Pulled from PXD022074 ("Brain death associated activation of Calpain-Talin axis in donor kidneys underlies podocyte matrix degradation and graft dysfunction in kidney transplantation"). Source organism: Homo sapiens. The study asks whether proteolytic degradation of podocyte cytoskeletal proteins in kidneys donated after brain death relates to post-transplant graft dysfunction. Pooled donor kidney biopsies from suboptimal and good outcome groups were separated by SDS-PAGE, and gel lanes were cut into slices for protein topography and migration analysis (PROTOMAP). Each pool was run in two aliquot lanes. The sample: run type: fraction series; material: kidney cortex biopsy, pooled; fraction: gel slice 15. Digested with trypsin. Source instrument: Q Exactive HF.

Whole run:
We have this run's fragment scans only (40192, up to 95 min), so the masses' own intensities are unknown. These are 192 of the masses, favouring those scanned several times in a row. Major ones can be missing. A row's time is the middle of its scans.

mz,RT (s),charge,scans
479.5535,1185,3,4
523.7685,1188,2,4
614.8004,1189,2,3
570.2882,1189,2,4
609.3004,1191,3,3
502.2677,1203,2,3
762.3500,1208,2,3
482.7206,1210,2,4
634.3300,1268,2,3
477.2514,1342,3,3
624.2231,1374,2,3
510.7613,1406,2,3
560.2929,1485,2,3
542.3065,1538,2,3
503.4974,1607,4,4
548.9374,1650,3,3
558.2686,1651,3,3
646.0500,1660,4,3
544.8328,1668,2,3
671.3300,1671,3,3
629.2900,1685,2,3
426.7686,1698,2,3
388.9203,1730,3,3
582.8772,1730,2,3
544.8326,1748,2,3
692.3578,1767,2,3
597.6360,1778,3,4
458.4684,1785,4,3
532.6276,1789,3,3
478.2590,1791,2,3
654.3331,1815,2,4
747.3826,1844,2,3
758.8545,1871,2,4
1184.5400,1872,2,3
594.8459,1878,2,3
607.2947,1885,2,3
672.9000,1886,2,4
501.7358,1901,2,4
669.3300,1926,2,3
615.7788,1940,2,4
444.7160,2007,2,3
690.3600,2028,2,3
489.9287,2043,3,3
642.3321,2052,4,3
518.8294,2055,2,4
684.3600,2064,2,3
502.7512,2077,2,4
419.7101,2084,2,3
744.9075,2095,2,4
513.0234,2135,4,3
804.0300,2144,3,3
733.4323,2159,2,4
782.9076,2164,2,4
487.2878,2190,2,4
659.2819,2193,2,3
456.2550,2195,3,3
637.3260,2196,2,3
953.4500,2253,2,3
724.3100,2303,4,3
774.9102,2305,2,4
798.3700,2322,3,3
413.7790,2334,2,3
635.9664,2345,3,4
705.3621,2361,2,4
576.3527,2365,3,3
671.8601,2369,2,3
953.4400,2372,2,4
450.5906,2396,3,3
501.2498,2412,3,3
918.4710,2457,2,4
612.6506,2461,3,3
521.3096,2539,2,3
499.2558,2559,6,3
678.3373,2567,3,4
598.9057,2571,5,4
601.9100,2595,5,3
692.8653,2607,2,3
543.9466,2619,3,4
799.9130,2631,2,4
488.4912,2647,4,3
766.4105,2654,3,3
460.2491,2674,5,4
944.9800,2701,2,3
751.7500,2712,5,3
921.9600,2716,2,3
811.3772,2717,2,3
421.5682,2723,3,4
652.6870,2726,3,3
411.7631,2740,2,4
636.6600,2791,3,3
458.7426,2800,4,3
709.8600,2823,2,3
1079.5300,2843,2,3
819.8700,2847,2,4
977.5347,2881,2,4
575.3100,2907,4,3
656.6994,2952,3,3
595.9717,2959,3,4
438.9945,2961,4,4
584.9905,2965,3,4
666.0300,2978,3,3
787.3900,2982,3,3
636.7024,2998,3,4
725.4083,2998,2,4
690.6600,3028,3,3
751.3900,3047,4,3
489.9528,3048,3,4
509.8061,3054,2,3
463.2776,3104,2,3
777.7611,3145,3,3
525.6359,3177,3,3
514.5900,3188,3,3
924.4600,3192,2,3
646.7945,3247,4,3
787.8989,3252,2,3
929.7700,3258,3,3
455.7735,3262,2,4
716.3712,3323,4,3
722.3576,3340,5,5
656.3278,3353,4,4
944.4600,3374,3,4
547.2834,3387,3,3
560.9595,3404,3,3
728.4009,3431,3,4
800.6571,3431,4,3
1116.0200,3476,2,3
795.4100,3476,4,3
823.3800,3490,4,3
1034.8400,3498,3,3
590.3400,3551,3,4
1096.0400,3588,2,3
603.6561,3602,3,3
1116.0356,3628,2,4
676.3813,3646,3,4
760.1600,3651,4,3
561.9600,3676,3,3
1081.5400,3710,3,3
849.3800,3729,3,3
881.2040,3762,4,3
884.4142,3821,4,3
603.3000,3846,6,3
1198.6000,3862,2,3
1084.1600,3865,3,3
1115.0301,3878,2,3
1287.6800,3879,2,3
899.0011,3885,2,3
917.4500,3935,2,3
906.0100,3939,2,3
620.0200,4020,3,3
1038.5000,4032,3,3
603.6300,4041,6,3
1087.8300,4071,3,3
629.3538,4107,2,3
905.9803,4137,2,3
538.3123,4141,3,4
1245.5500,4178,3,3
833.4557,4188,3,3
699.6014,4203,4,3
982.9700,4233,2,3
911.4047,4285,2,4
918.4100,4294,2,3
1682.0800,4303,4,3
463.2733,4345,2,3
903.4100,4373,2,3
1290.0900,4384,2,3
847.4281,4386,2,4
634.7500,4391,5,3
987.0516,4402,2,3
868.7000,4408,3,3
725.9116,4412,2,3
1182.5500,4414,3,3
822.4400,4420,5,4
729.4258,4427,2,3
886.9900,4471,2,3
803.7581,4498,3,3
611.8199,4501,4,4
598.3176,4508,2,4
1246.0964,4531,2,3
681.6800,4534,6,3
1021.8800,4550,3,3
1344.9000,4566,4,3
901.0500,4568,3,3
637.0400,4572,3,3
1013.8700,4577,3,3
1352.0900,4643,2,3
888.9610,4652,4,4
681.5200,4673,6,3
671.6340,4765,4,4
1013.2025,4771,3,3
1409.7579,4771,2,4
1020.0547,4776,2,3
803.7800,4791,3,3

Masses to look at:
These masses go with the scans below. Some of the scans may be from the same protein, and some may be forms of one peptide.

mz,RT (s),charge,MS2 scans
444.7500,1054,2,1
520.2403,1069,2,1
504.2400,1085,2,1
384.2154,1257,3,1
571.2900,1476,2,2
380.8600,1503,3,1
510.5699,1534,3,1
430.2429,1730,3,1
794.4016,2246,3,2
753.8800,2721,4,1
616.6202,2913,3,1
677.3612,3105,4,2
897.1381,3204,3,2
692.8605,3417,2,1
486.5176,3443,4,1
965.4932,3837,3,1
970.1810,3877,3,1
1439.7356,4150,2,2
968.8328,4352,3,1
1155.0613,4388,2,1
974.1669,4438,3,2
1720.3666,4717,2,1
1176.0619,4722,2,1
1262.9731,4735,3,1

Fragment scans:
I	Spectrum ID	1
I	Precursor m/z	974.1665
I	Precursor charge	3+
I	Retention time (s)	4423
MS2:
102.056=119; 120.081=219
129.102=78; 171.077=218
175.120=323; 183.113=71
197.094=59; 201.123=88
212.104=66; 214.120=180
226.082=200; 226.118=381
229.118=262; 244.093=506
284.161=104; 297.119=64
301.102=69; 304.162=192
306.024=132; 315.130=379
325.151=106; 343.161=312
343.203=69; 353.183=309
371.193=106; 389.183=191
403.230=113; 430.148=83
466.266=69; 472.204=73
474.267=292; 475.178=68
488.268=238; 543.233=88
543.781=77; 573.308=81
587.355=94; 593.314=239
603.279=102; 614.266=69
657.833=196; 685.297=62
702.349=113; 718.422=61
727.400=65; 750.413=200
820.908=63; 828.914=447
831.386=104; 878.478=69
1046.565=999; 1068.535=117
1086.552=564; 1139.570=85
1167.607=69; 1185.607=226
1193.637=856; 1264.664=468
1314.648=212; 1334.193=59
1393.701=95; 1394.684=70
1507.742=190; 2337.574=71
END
Best hit: (+42.01)-AGLSLKDMDLVEVNEAFAPQYLAVER (leaning, 80%)
Protein: 3-ketoacyl-CoA thiolase, mitochondrial (ACAA2, P42765), if the peptide is right
Fragment assignments: y9 = 1046.565, y10 = 1193.637, b10 = 1086.552, internal-NE = 244.093, y11 = 1264.664, b15(2+) = 828.914, internal-PQ = 226.118, internal-NEA = 315.130, y1 = 175.120, internal-EVN = 343.161, b4-H2O = 353.183, y4 = 474.267, internal-DL = 229.118, b11(2+) = 593.314, y8(2+) = 488.268, b11 = 1185.607, F immonium = 120.081, b2 = 171.077, b12 = 1314.648, y6 = 750.413, internal-NE-H2O = 226.082, b12(2+) = 657.833, y2 = 304.162, internal-PQY = 389.183, y13 = 1507.742, internal-VN = 214.120, E immonium = 102.056, b10-H2O = 1068.535, y3 = 403.230, b4 = 371.193, internal-EVN-H2O = 325.151, b3 = 284.161, y12 = 1393.701, y5 = 587.355, internal-LS = 201.123, internal-PQYLA = 573.308, b10(2+) = 543.781, internal-EVNE = 472.204, internal-LS-H2O = 183.113, b11-H2O = 1167.607, b5-H2O = 466.266, y7 = 878.478, b7 = 727.400, internal-NEA-H2O = 297.119

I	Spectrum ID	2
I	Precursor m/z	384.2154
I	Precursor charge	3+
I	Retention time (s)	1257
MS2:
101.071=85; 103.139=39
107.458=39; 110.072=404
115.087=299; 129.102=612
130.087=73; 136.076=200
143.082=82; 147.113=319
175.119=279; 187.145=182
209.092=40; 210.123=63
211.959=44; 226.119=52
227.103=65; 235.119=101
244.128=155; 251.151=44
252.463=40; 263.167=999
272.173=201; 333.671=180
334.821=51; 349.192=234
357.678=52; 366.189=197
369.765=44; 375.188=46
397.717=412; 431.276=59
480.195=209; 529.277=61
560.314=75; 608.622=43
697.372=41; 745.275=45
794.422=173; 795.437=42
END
Best hit: AATLPHEQRK (confident, 99%)
Protein: Alpha- and gamma-adaptin-binding protein p34 (AAGAB, Q6PD74)
Fragment assignments: y1-H2O = 129.102, y6(2+) = 397.717, H immonium = 110.072, y1 = 147.113, a2 = 115.087, y5(2+) = 349.192, y6 = 794.422, b3 = 244.128, Q immonium = 101.071, b2 = 143.082, y4 = 560.314, y1-NH3 = 130.087, y3 = 431.276, b3-H2O = 226.119, y5 = 697.372

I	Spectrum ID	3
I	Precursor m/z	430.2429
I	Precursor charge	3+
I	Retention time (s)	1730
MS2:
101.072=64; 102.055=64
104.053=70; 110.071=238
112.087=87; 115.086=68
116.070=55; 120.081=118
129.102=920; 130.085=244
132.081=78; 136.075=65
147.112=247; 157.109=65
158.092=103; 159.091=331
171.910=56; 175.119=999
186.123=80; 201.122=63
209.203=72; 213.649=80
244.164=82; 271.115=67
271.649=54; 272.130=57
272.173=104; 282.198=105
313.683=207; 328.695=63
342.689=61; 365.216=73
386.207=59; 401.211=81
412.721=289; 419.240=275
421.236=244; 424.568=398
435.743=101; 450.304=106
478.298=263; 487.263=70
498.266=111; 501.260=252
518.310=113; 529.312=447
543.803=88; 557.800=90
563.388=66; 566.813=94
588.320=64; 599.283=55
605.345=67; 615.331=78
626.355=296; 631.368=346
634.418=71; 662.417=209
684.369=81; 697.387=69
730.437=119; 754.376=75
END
Best hit: ILDRWSVMIR (fairly confident, 95%)
Protein: Diacylglycerol kinase kappa (DGKK, Q5KSL6)
Fragment assignments: y1 = 175.119, parent-NH3(3+) = 424.568, W immonium = 159.091, y3 = 419.240, b8(2+) = 501.260, y4 = 518.310, y1-NH3 = 158.092, b7(2+) = 435.743, b9(2+) = 557.800, R-NH3 immonium = 112.087, b5 = 684.369, b6-NH3 = 754.376, M immonium = 104.053, y5 = 605.345, y1-H2O = 157.109, y9(2+) = 588.320, b5(2+) = 342.689, b6(2+) = 386.207

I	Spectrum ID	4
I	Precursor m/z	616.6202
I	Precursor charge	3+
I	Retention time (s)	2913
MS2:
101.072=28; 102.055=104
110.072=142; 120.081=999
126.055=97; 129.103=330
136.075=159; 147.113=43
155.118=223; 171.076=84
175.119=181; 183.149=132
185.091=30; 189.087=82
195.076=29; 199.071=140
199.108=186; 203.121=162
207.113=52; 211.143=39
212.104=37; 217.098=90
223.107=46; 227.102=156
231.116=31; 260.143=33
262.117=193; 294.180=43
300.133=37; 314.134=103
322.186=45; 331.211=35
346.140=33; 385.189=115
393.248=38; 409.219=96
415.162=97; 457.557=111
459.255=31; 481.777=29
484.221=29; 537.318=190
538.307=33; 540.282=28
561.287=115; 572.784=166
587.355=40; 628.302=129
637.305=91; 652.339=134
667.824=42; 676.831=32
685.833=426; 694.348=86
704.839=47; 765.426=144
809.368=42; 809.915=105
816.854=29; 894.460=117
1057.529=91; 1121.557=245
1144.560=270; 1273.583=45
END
Best hit: ESFNPESYELDKSFR (confident, 99%)
Protein: Selenide, water dikinase 1 (SEPHS1, P49903)
Fragment assignments: F immonium = 120.081, y11(2+) = 685.833, y9 = 1144.560, internal-FN = 262.117, y4 = 537.318, internal-PE-CO = 199.108, y1 = 175.119, y9(2+) = 572.784, Y immonium = 136.075, internal-PE = 227.102, y6 = 765.426, b2-H2O = 199.071, y5 = 652.339, y10-H2O(2+) = 628.302, y7 = 894.460, a1 = 102.055, internal-PES = 314.134, y3 = 409.219, y8 = 1057.529, y10(2+) = 637.305, a2 = 189.087, y2 = 322.186, internal-NP = 212.104, b3-H2O = 346.140, y11-H2O(2+) = 676.831

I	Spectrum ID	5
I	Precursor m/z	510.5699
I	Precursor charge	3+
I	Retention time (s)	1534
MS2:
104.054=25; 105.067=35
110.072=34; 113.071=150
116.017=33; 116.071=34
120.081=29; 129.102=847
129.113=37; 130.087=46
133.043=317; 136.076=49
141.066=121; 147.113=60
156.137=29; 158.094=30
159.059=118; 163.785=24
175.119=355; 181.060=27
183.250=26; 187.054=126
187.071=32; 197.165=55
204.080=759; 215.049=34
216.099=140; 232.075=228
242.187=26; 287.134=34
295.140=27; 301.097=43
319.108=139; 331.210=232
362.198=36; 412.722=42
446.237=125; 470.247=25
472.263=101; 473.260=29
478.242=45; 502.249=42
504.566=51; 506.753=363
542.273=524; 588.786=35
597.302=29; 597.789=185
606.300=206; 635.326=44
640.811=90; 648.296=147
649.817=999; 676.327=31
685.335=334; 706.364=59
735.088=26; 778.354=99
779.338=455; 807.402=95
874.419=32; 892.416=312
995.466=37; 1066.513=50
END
Best hit: C(+57.02)ASQAGMTAYGTRR (confident, 99%)
Protein: Calponin-3 (CNN3, Q15417)
Fragment assignments: y12(2+) = 649.817, a2 = 204.080, y10(2+) = 542.273, y9(2+) = 506.753, y1 = 175.119, y13(2+) = 685.335, a1 = 133.043, b2 = 232.075, y11(2+) = 606.300, y11-NH3(2+) = 597.789, internal-SQ = 216.099, b3 = 319.108, y4-NH3 = 472.263, y12-H2O(2+) = 640.811, y6-NH3 = 706.364, parent-H2O(3+) = 504.566, y10-NH3 = 1066.513, Y immonium = 136.076, y8(2+) = 478.242, y5-NH3 = 635.326, b3-H2O = 301.097, y7(2+) = 412.722, R immonium = 129.113, y9-NH3 = 995.466, y6(2+) = 362.198, internal-ASQ = 287.134, y13-H2O(2+) = 676.327, y1-NH3 = 158.094, M immonium = 104.054

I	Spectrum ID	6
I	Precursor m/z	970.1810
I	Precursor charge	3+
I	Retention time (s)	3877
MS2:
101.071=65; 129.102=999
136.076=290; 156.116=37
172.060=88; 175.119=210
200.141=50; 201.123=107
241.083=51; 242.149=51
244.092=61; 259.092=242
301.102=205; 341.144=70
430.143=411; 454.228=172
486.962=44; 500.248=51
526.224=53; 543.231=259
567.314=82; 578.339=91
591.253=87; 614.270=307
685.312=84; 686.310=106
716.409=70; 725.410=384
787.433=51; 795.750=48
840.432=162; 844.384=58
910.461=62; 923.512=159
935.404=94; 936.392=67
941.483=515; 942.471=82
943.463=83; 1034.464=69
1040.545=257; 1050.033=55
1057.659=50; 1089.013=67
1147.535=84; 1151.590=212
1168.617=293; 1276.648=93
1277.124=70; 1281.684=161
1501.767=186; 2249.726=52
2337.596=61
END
Best hit: DLKPENLLIDQQGYIQVTDFGFAKR (fairly confident, 90%); alternatively DLKPENLLIDQQGYLQVTDFGFAKR (doubtful, 5%)
Protein: cAMP-dependent protein kinase catalytic subunit alpha (PRKACA, P17612) (or a close relative)
Fragment assignments for the leading candidate: y8 = 941.483, y6 = 725.410, y10 = 1168.617, Y immonium = 136.076, y9 = 1040.545, y10-NH3 = 1151.590, y1 = 175.119, y13 = 1501.767, internal-PENL = 454.228, y7 = 840.432, y11 = 1281.684, b8 = 923.512, a2 = 201.123, y22(2+) = 1276.648, y5 = 578.339, b10-H2O(2+) = 567.314, internal-PEN = 341.144, Q immonium = 101.071, internal-EN = 244.092, y18(2+) = 1050.033, internal-IQ = 242.149

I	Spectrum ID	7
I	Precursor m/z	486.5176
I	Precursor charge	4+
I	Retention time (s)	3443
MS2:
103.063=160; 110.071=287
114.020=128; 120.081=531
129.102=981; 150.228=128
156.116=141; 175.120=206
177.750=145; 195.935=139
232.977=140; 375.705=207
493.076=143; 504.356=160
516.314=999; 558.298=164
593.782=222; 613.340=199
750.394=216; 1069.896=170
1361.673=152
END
Best hit: (+26.02)-VRFPSHFSSDLKDLLR (doubtful, 35%)
Protein: cAMP-dependent protein kinase catalytic subunit alpha (PRKACA, P17612) (or a close relative), if the peptide is right
Fragment assignments: y4 = 516.314, F immonium = 120.081, H immonium = 110.071, b10(2+) = 593.782, b6 = 750.394, b6(2+) = 375.705, y1 = 175.120, b5 = 613.340

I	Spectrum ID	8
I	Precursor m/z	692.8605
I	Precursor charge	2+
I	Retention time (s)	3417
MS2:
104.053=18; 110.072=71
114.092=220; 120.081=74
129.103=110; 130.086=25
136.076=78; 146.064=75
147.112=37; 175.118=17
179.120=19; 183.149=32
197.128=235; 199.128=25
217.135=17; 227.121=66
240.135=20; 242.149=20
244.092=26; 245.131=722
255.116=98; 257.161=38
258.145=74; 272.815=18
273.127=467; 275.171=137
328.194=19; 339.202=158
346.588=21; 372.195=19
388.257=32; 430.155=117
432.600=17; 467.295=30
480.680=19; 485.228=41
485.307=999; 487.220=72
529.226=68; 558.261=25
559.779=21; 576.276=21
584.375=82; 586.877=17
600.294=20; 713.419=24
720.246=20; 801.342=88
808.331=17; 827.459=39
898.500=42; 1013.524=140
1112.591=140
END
Best hit: KENDLNAEPNLK (tentative, 50%)
Protein: Biorientation of chromosomes in cell division protein 1-like 1 (BOD1L1, Q8NFC6), if the peptide is right
Fragment assignments: y9 = 1013.524, y1-H2O = 129.103, b2 = 258.145, b4 = 487.220, y8 = 898.500, y1 = 147.112, y1-NH3 = 130.086, b2-H2O = 240.135, b5 = 600.294, b3 = 372.195

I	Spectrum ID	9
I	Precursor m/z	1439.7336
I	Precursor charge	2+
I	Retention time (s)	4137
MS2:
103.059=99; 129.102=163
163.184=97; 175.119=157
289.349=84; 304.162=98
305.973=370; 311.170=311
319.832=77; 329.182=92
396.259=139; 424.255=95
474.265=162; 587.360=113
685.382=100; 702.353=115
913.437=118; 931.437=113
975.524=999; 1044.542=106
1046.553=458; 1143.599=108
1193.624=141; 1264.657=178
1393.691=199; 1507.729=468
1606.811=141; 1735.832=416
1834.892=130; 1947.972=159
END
Best hit: AGLSLKDMDLVEVNEAFAPQYLAVER (confident, 99%)
Protein: 3-ketoacyl-CoA thiolase, mitochondrial (ACAA2, P42765)
Fragment assignments: y8 = 975.524, y13 = 1507.729, y9 = 1046.553, y15 = 1735.832, b4-H2O = 311.170, y12 = 1393.691, y11 = 1264.657, y4 = 474.265, y17 = 1947.972, y1 = 175.119, y14 = 1606.811, y10 = 1193.624, y16 = 1834.892, b9-H2O = 913.437, b9 = 931.437, y5 = 587.360, b11 = 1143.599, b10 = 1044.542, b7 = 685.382, y2 = 304.162, b5-H2O = 424.255, b4 = 329.182

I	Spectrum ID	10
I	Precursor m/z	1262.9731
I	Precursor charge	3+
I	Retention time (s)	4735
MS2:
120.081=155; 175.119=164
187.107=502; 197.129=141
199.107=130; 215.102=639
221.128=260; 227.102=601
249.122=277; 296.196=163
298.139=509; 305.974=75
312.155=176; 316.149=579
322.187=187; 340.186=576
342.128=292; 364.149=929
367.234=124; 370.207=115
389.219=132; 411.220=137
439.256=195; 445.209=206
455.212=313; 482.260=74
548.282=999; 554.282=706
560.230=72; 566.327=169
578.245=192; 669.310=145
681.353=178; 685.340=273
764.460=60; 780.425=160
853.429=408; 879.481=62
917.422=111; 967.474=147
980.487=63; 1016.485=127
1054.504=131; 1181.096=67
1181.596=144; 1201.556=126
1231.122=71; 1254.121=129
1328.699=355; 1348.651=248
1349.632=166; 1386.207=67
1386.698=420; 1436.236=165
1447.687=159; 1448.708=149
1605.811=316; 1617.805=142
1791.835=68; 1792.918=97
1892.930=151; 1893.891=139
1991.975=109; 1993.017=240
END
Best hit: DVTFDPELVDPVVAAGAVVTSSGIVFFSNPAHPEFR (confident, 99%)
Protein: Sialidase-1 (NEU1, Q99519)
Fragment assignments: y4 = 548.282, internal-TFD = 364.149, internal-PELVD = 554.282, b2 = 215.102, internal-PE = 227.102, b3 = 316.149, internal-PEL = 340.186, b3-H2O = 298.139, a2 = 187.107, y7 = 853.429, y26(2+) = 1328.699, internal-DPEL = 455.212, internal-DPE = 342.128, internal-TF = 249.122, y5 = 685.340, internal-TF-CO = 221.128, y11 = 1348.651, b4-H2O = 445.209, internal-PELV = 439.256, b5 = 578.245, y2 = 322.187, internal-VDP = 312.155, y1 = 175.119, internal-PVV = 296.196, y12 = 1447.687, F immonium = 120.081, y17 = 1892.930, y8 = 967.474, y23(2+) iso1 = 1181.596, y14 = 1617.805, internal-PV = 197.129, internal-VDPV = 411.220, y9 = 1054.504, internal-PE-CO = 199.107, b9 = 1016.485, y10 = 1201.556, internal-PVVA = 367.234, b8 = 917.422, y18 = 1991.975, b5-H2O = 560.230, y23(2+) = 1181.096, y27(2+) = 1386.207

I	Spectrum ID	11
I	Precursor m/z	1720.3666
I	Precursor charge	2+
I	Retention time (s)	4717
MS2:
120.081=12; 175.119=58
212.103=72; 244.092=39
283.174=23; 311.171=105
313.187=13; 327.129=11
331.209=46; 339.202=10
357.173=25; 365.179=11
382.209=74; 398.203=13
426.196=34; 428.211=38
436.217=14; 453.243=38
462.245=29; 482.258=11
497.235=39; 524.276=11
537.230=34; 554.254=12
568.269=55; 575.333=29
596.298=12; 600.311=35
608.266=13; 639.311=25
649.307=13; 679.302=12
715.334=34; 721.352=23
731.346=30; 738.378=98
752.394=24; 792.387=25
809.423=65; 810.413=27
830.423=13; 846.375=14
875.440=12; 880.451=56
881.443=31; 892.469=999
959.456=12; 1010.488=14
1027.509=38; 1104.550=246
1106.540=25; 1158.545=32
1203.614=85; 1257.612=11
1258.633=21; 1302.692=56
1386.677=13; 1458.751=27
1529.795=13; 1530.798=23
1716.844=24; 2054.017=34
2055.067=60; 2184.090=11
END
Best hit: ALQDPNVAAFMVEPIQGEAGVVVPDPGYLMGVR (confident, 99%)
Protein: Ornithine aminotransferase, mitochondrial (OAT, P04181)
Fragment assignments: y8 = 892.469, y10 = 1104.550, internal-PNV = 311.171, b7 = 738.378, y11 = 1203.614, internal-PNVA = 382.209, internal-PN = 212.103, b8 = 809.423, y1 = 175.119, y12 = 1302.692, b9 = 880.451, y3 = 331.209, internal-QD = 244.092, b10 = 1027.509, internal-PNVAA = 453.243, b4 = 428.211, internal-PNVAAF = 600.311, internal-DPNV = 426.196, b11 = 1158.545, y5 = 575.333, y4 = 462.245, y14 = 1458.751, b6 = 639.311, internal-LQD = 357.173, b8-NH3 = 792.387, b7-NH3 = 721.352, y15 iso1 = 1530.798, b10-NH3 = 1010.488, b13 = 1386.677, b3 = 313.187, y15 = 1529.795, y8-NH3 = 875.440, F immonium = 120.081, b12 = 1257.612, internal-DPN = 327.129, internal-PIQ = 339.202

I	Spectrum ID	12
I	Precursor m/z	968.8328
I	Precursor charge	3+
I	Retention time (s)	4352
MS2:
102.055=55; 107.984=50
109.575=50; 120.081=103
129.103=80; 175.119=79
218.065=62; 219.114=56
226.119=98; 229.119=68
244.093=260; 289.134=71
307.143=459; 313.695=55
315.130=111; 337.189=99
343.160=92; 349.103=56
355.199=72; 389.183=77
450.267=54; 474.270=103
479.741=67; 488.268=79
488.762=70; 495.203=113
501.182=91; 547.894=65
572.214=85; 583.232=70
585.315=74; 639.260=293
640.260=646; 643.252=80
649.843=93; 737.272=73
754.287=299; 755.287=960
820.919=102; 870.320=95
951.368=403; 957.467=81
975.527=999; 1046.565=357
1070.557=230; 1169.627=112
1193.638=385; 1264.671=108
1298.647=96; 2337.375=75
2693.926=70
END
Best hit: (+26.02)-AGLSLKDMDLVEVNEAFAPQYLAVER (doubtful, 25%)
Protein: 3-ketoacyl-CoA thiolase, mitochondrial (ACAA2, P42765), if the peptide is right
Fragment assignments: y8 = 975.527, y10 = 1193.638, y9 = 1046.565, b10 = 1070.557, b11 = 1169.627, internal-NEA = 315.130, y11 = 1264.671, y4 = 474.270, F immonium = 120.081, b15(2+) = 820.919, b4-H2O = 337.189, b12 = 1298.647, b12(2+) = 649.843, internal-EVN = 343.160, b9 = 957.467, y8(2+) = 488.268, y1 = 175.119, internal-PQY = 389.183, b11(2+) = 585.315, b4 = 355.199, E immonium = 102.055, b5-H2O = 450.267

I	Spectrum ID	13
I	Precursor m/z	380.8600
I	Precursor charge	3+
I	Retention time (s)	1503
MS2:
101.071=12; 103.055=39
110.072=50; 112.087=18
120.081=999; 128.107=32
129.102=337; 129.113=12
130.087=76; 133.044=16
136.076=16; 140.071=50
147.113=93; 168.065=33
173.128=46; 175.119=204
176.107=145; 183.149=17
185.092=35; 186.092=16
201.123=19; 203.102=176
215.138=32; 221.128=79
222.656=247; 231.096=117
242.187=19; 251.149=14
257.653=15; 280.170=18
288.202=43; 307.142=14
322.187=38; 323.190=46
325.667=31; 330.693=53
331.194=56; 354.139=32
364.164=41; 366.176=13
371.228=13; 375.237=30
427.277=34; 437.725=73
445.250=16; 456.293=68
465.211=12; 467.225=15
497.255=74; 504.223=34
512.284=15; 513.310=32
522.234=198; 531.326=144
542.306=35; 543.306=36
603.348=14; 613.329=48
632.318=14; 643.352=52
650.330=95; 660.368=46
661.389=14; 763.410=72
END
Best hit: FTELKGTGC(+57.02)K (fairly confident, 90%)
Protein: Selenide, water dikinase 1 (SEPHS1, P49903)
Fragment assignments: F immonium = 120.081, y1-H2O = 129.102, y5 = 522.234, internal-TE-CO = 203.102, internal-TE = 231.096, y6 = 650.330, y1 = 147.113, a2 = 221.128, y1-NH3 = 130.087, y9(2+) = 497.255, y8-H2O(2+) = 437.725, y7 = 763.410, y3 = 364.164, y5-H2O = 504.223, y6(2+) = 325.667, internal-LK = 242.187, C(cam) immonium = 133.044, y2 = 307.142, y6-H2O = 632.318, internal-ELK = 371.228, y4 = 465.211

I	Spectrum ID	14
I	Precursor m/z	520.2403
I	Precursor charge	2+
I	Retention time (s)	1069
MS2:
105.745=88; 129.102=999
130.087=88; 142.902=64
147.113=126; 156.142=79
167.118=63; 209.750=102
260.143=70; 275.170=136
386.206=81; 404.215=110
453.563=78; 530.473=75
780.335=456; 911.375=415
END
Best hit: KMSSSDEGAK (confident, 99%)
Protein: Sialidase-1 (NEU1, Q99519)
Fragment assignments: y1-H2O = 129.102, y8 = 780.335, y9 = 911.375, y3 = 275.170, y1 = 147.113, y4 = 404.215, y1-NH3 = 130.087, y4-H2O = 386.206, b2 = 260.143

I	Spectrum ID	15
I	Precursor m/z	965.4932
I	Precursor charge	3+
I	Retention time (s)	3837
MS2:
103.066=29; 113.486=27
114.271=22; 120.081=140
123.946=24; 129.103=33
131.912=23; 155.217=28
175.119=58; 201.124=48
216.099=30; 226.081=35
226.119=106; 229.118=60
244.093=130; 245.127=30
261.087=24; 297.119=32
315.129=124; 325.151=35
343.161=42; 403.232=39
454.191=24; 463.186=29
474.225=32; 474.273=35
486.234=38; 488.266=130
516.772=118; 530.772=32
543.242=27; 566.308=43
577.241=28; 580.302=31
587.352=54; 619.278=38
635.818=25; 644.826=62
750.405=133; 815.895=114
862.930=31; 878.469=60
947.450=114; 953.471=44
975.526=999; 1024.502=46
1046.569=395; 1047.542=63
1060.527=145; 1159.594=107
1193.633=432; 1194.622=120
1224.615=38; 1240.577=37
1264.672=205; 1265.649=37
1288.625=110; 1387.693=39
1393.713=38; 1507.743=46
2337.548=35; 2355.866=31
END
Against scan 9, the neutral mass is about 16.01 Da heavier. The peaks in common include scan 9's y4, y5, y8, y9, y10, y11, y12 and y13. Moved by the same mass: that scan's b9 to 947.450, b10 to 1060.527, b11 to 1159.594.
Best hit: AGLSLKDM(+15.99)DLVEVNEAFAPQYLAVER (confident, 99%)
Protein: 3-ketoacyl-CoA thiolase, mitochondrial (ACAA2, P42765)
Fragment assignments: y8 = 975.526, y10 = 1193.633, y9 = 1046.569, y11 = 1264.672, b10 = 1060.527, F immonium = 120.081, y6 = 750.405, y8(2+) = 488.266, internal-NE = 244.093, internal-NEA = 315.129, b9 = 947.450, b15(2+) = 815.895, b12 = 1288.625, b11 = 1159.594, internal-PQ = 226.119, b12(2+) = 644.826, y7 = 878.469, internal-DL = 229.118, y1 = 175.119, y5 = 587.352, internal-LS = 201.124, y13 = 1507.743, internal-EVN = 343.161, b13 = 1387.693, y3 = 403.232, y12 = 1393.713, internal-NE-H2O = 226.081, internal-EVN-H2O = 325.151, y4 = 474.273, b10(2+) = 530.772, internal-NEA-H2O = 297.119, b9(2+) = 474.225, b11(2+) = 580.302, internal-NE-CO = 216.099, b12-H2O(2+) = 635.818

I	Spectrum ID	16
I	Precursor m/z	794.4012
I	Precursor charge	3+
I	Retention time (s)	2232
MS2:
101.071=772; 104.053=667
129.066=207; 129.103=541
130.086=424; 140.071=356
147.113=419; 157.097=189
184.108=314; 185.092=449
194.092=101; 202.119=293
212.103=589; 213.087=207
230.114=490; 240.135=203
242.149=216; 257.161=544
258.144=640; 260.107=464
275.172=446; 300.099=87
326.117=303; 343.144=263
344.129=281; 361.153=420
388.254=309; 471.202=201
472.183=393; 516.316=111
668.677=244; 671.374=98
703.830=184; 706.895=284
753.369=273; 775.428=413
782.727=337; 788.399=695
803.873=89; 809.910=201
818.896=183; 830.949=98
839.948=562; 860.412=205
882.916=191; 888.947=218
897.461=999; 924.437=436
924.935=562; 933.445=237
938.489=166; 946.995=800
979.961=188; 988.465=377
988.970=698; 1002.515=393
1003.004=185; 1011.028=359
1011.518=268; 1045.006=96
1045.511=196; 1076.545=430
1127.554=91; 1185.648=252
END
Best hit: QTMQVDEHARPQTTLEQLQK (confident, 99%)
Protein: 3-ketoacyl-CoA thiolase, mitochondrial (ACAA2, P42765)
Fragment assignments: y15(2+) = 897.461, y16(2+) = 946.995, a1 = 101.071, b17-NH3(2+) = 988.970, parent-H2O(3+) = 788.399, M immonium = 104.053, y2-NH3 = 258.144, b2-H2O = 212.103, b16-NH3(2+) = 924.935, y14(2+) = 839.948, y2-H2O = 257.161, y1-H2O = 129.103, b2 = 230.114, internal-MQ = 260.107, y2 = 275.172, b16-H2O(2+) = 924.437, y18(2+) = 1076.545, y1-NH3 = 130.086, b3 = 361.153, y1 = 147.113, y13(2+) = 775.428, y17-NH3(2+) = 1002.515, b4-NH3 = 472.183, b17-H2O(2+) = 988.465, y17(2+) = 1011.028, y3 = 388.254, a2 = 202.119, y12(2+) = 706.895, b3-NH3 = 344.129, b3-H2O = 343.144, y10 = 1185.648, b16(2+) = 933.445, y15-NH3(2+) = 888.947, internal-QL = 242.149, b2-NH3 = 213.087, b15-NH3(2+) = 860.412, b4-H2O = 471.202, b18-NH3(2+) = 1045.511, y16-NH3(2+) = 938.489, y4 = 516.316, y14-H2O(2+) = 830.949, y11(2+) = 671.374, b18-H2O(2+) = 1045.006, b14-NH3(2+) = 803.873

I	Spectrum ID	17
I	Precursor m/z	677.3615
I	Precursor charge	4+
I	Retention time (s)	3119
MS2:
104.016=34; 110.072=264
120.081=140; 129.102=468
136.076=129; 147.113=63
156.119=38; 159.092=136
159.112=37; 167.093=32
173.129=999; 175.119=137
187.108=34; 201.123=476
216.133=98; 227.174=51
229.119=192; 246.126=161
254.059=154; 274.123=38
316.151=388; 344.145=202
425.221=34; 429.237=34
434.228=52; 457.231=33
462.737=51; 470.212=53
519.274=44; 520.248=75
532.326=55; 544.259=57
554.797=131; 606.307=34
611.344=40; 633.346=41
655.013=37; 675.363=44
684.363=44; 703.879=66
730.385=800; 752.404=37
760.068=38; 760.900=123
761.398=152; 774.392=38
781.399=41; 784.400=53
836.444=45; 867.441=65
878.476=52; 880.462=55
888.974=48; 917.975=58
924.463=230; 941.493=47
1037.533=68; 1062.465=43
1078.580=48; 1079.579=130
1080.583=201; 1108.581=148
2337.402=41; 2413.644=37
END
Best hit: SLDLDISKTNVNGGAIALGHPLGGSGSR (confident, 99%)
Protein: 3-ketoacyl-CoA thiolase, mitochondrial (ACAA2, P42765)
Fragment assignments: a2 = 173.129, y8 = 730.385, b2 = 201.123, b3 = 316.151, H immonium = 110.072, y10 = 924.463, internal-DLD = 344.145, internal-LD = 229.119, y17(2+) iso1 = 761.398, y12 = 1108.581, y1 = 175.119, y12(2+) = 554.797, y17(2+) = 760.900, internal-SK = 216.133, y6 = 520.248, y11 = 1037.533, y16(2+) = 703.879, y9 = 867.441, y20(2+) = 917.975, b5 = 544.259, y9(2+) = 434.228, y10(2+) = 462.737, y11(2+) = 519.274, y15(2+) = 675.363, y13(2+) = 611.344, y24(3+) = 760.068, y21(3+) = 655.013, y9-H2O(2+) = 425.221, b4 = 429.237, internal-LDLD = 457.231

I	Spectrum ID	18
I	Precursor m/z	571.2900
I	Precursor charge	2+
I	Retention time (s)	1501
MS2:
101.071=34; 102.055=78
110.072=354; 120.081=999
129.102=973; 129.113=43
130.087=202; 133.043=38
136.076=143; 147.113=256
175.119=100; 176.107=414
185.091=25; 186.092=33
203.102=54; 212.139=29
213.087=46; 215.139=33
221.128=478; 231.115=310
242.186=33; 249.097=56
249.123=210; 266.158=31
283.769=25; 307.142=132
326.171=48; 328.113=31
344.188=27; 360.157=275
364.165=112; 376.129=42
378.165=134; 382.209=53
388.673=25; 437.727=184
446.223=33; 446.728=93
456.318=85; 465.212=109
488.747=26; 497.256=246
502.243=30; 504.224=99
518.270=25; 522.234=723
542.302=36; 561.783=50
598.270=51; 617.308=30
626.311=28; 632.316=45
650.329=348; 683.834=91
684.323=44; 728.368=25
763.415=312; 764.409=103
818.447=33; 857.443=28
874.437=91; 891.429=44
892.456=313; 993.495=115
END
Best hit: FTELKGTGC(+57.02)K picked at isotope +1 (confident, 99%)
Protein: Selenide, water dikinase 1 (SEPHS1, P49903)
Fragment assignments: F immonium = 120.081, y1-H2O = 129.102, y5 = 522.234, a2 = 221.128, y6 = 650.329, y8 = 892.456, y7 = 763.415, b2-H2O = 231.115, b3-H2O = 360.157, y1 = 147.113, y9(2+) = 497.256, b2 = 249.123, y1-NH3 = 130.087, y8-H2O(2+) = 437.727, b3 = 378.165, y2 = 307.142, y9 = 993.495, y3 = 364.165, y4 = 465.212, y5-H2O = 504.224, y8(2+) = 446.728, y8-H2O = 874.437, E immonium = 102.055, y7(2+) = 382.209, parent-H2O(2+) = 561.783, y6-H2O = 632.316, internal-GTGC(+57.02) = 376.129, C(cam) immonium = 133.043, internal-LK = 242.186, y9-NH3(2+) = 488.747

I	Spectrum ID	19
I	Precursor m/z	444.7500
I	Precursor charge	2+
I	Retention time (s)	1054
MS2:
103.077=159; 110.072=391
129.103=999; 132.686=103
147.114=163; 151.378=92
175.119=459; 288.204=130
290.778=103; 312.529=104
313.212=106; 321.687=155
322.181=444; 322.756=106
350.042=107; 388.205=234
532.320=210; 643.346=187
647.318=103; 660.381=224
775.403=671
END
Best hit: unknown

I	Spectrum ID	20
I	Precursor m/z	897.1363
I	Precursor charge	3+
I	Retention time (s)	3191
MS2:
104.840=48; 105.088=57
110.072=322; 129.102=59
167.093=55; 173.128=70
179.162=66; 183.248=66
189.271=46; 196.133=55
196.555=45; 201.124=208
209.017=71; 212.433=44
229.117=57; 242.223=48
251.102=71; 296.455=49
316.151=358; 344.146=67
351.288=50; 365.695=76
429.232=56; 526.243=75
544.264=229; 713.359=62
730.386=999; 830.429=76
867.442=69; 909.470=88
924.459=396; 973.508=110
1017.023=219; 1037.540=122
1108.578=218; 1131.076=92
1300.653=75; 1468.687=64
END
Best hit: SLDLDISKTN(-17.03)VNGGAIALGHPLGGSGSR (doubtful, 15%); alternatively SLDLDISKTNVN(-17.03)GGAIALGHPLGGSGSR (doubtful, 15%)
Protein: 3-ketoacyl-CoA thiolase, mitochondrial (ACAA2, P42765), if the peptide is right
Fragment assignments for the leading candidate: y8 = 730.386, y10 = 924.459, b3 = 316.151, H immonium = 110.072, b5 = 544.264, y22(2+) = 1017.023, y12 = 1108.578, b2 = 201.124, y11 = 1037.540, b9 = 973.508, y24(2+) = 1131.076, y20(2+) = 909.470, y8(2+) = 365.695, y26(3+) = 830.429, b5-H2O = 526.243, a2 = 173.128, y9 = 867.442, internal-DLD = 344.146, y8-NH3 = 713.359, internal-LD = 229.117, b4 = 429.232

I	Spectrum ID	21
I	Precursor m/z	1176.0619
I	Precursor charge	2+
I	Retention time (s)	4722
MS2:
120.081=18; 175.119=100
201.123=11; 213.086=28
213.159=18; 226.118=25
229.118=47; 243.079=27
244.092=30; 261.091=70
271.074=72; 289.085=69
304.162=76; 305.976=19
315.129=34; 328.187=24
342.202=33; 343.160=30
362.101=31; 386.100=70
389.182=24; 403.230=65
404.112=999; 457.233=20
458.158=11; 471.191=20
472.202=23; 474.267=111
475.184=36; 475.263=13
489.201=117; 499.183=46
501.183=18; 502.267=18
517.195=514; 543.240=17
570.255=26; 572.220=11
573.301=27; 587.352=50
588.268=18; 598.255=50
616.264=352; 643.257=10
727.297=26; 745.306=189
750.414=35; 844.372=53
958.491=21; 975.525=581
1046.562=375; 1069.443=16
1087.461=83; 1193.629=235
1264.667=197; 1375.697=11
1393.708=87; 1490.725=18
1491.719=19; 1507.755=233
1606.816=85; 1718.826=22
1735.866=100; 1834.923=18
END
Relative to scan 15, the neutral mass is about 543.35 Da lighter. Shared peaks include that scan's y5, y6, y8, y9, y10, y11, y12 and y13. Shifted by that mass: scan 15's b9 to 404.112 (b3 here).
Best hit: (+26.02)-DM(+15.99)DLVEVNEAFAPQYLAVER (fairly confident, 90%)
Protein: 3-ketoacyl-CoA thiolase, mitochondrial (ACAA2, P42765)
Fragment assignments: b3 = 404.112, y8 = 975.525, b4 = 517.195, y9 = 1046.562, b5 = 616.264, y10 = 1193.629, y13 = 1507.755, y11 = 1264.667, b6 = 745.306, a4 = 489.201, y4 = 474.267, y15 = 1735.866, y1 = 175.119, y12 = 1393.708, y14 = 1606.816, b9 = 1087.461, y2 = 304.162, b2-H2O = 271.074, a2 = 261.091, b3-H2O = 386.100, b2 = 289.085, y3 = 403.230, b7 = 844.372, b5-H2O = 598.255, y5 = 587.352, internal-DL = 229.118, b4-H2O = 499.183, y6 = 750.414, internal-NEA = 315.129, internal-LVE = 342.202, internal-NE = 244.092, internal-EVN = 343.160, internal-PQYLA = 573.301, b6-H2O = 727.297, internal-PQ = 226.118, internal-PQY = 389.182, internal-DLV = 328.187, internal-EVNE = 472.202, y15-NH3 = 1718.826, y8-NH3 = 958.491, y13-NH3 iso1 = 1491.719, a5 = 588.268, internal-PQYL = 502.267, y13-NH3 = 1490.725, internal-LV = 213.159, y16 = 1834.923, F immonium = 120.081, b9-H2O = 1069.443, internal-DL-CO = 201.123, y12-H2O = 1375.697

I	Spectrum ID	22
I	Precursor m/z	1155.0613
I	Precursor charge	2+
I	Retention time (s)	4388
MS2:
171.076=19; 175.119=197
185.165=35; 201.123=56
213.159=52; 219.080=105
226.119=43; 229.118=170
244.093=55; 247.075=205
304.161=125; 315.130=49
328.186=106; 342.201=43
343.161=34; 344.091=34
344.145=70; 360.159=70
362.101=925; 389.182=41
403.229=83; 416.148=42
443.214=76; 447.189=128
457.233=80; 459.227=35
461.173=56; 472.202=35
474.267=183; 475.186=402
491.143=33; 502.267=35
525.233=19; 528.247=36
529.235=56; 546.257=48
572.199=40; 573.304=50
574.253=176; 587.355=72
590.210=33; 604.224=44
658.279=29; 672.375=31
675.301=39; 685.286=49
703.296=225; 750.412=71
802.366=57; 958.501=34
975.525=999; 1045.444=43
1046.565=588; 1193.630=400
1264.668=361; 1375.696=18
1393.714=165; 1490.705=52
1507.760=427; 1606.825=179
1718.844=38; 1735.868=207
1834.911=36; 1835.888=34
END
Against scan 9, this peptide measures about 569.34 Da lighter. The peaks in common include scan 9's y8, y9, y10, y11, y12, y13, y14 and y15. Shifted by that mass: that scan's b9 to 362.101 (b3 here), b10 to 475.186 (b4 here), b11 to 574.253 (b5 here).
Best hit: DMDLVEVNEAFAPQYLAVER (confident, 99%)
Protein: 3-ketoacyl-CoA thiolase, mitochondrial (ACAA2, P42765)
Fragment assignments: y8 = 975.525, b3 = 362.101, y9 = 1046.565, y13 = 1507.760, b4 = 475.186, y10 = 1193.630, y11 = 1264.668, b6 = 703.296, y15 = 1735.868, b2 = 247.075, y1 = 175.119, y4 = 474.267, y14 = 1606.825, b5 = 574.253, internal-DL = 229.118, y12 = 1393.714, a4 = 447.189, y2 = 304.161, internal-DLV = 328.186, a2 = 219.080, y3 = 403.229, y5 = 587.355, y6 = 750.412, internal-MDL = 360.159, b7 = 802.366, internal-DL-CO = 201.123, internal-NE = 244.093, internal-LV = 213.159, internal-PQYLA = 573.304, b6-H2O = 685.286, internal-NEA = 315.130, a5 = 546.257, internal-LVE = 342.201, internal-PQ = 226.119, b9 = 1045.444, internal-PQY = 389.182, a6 = 675.301, y15-NH3 = 1718.844, internal-LV-CO = 185.165, internal-PQYL = 502.267, internal-MDLV = 459.227, internal-EVNE = 472.202, y8-NH3 = 958.501, b3-H2O = 344.091, internal-EVN = 343.161, internal-PQYLAV = 672.375, y12-H2O = 1375.696

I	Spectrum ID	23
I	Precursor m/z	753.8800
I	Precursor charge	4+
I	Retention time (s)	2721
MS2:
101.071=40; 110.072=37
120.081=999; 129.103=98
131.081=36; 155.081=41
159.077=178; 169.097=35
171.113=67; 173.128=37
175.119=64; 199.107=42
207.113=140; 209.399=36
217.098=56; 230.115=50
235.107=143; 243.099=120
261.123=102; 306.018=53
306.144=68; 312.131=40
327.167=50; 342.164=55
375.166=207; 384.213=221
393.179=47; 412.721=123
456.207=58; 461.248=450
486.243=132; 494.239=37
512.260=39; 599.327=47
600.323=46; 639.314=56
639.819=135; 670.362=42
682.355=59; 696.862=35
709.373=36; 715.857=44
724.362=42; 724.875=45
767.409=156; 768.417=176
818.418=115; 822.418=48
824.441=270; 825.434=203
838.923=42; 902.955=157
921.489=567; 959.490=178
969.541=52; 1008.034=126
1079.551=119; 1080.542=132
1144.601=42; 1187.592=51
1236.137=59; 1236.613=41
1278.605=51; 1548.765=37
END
Best hit: unassigned

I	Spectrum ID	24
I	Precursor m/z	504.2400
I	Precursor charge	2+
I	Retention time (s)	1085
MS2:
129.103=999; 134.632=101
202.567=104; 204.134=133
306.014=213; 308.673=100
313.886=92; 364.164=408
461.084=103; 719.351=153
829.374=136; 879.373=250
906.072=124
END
Best hit: KC(+57.02)GQAVC(+57.02)GK (confident, 99%)
Protein: WD repeat and FYVE domain-containing protein 1 (WDFY1, Q8IWB7)
Fragment assignments: y1-H2O = 129.103, y3 = 364.164, y8 = 879.373, y7 = 719.351, y2 = 204.134

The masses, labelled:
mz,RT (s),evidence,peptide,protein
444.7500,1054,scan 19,unknown,-
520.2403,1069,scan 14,KMSSSDEGAK,NEU1
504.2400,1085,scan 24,KC(+57.02)GQAVC(+57.02)GK,WDFY1
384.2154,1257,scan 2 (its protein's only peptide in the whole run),AATLPHEQRK,AAGAB (rests on one peptide)
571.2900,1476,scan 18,FTELKGTGC(+57.02)K picked at isotope +1,SEPHS1
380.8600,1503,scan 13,FTELKGTGC(+57.02)K,SEPHS1
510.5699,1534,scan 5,C(+57.02)ASQAGMTAYGTRR,CNN3
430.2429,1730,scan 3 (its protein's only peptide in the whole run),ILDRWSVMIR,DGKK (rests on one peptide)
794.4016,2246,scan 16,QTMQVDEHARPQTTLEQLQK,ACAA2
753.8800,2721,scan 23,unknown,-
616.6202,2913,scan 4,ESFNPESYELDKSFR,SEPHS1
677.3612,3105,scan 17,SLDLDISKTNVNGGAIALGHPLGGSGSR,ACAA2
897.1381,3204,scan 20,SLDLDISKTN(-17.03)VNGGAIALGHPLGGSGSR (only a guess),"ACAA2, if the peptide is right"
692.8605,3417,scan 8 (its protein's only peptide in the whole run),KENDLNAEPNLK (uncertain),"BOD1L1, if the peptide is right (rests on one peptide)"
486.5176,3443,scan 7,(+26.02)-VRFPSHFSSDLKDLLR (only a guess),"PRKACA (or a close relative), if the peptide is right"
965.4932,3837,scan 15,AGLSLKDM(+15.99)DLVEVNEAFAPQYLAVER,ACAA2
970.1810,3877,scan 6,DLKPENLLIDQQGYIQVTDFGFAKR,PRKACA (or a close relative)
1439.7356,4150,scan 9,AGLSLKDMDLVEVNEAFAPQYLAVER,ACAA2
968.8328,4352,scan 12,(+26.02)-AGLSLKDMDLVEVNEAFAPQYLAVER (only a guess),"ACAA2, if the peptide is right"
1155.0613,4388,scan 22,DMDLVEVNEAFAPQYLAVER,ACAA2
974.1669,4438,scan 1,(+42.01)-AGLSLKDMDLVEVNEAFAPQYLAVER (uncertain),"ACAA2, if the peptide is right"
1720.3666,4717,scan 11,ALQDPNVAAFMVEPIQGEAGVVVPDPGYLMGVR,OAT
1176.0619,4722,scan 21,(+26.02)-DM(+15.99)DLVEVNEAFAPQYLAVER,ACAA2
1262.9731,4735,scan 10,DVTFDPELVDPVVAAGAVVTSSGIVFFSNPAHPEFR,NEU1

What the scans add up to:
- Scans 4, 13 and 18: 2 peptides of Selenide, water dikinase 1 (SEPHS1, P49903). These scans cover residues 5-19 and 23-32 of its 392 residues.
- Scans 9, 15, 16, 17, 21 and 22: 4 peptides of 3-ketoacyl-CoA thiolase, mitochondrial (ACAA2, P42765). These scans cover residues 215-234 and 307-360 of its 397 residues. Scans 1, 12 and 20 may belong here too.
- Scans 10 and 14: 2 peptides of Sialidase-1 (NEU1, Q99519). These scans cover residues 98-107 and 306-341 of its 415 residues.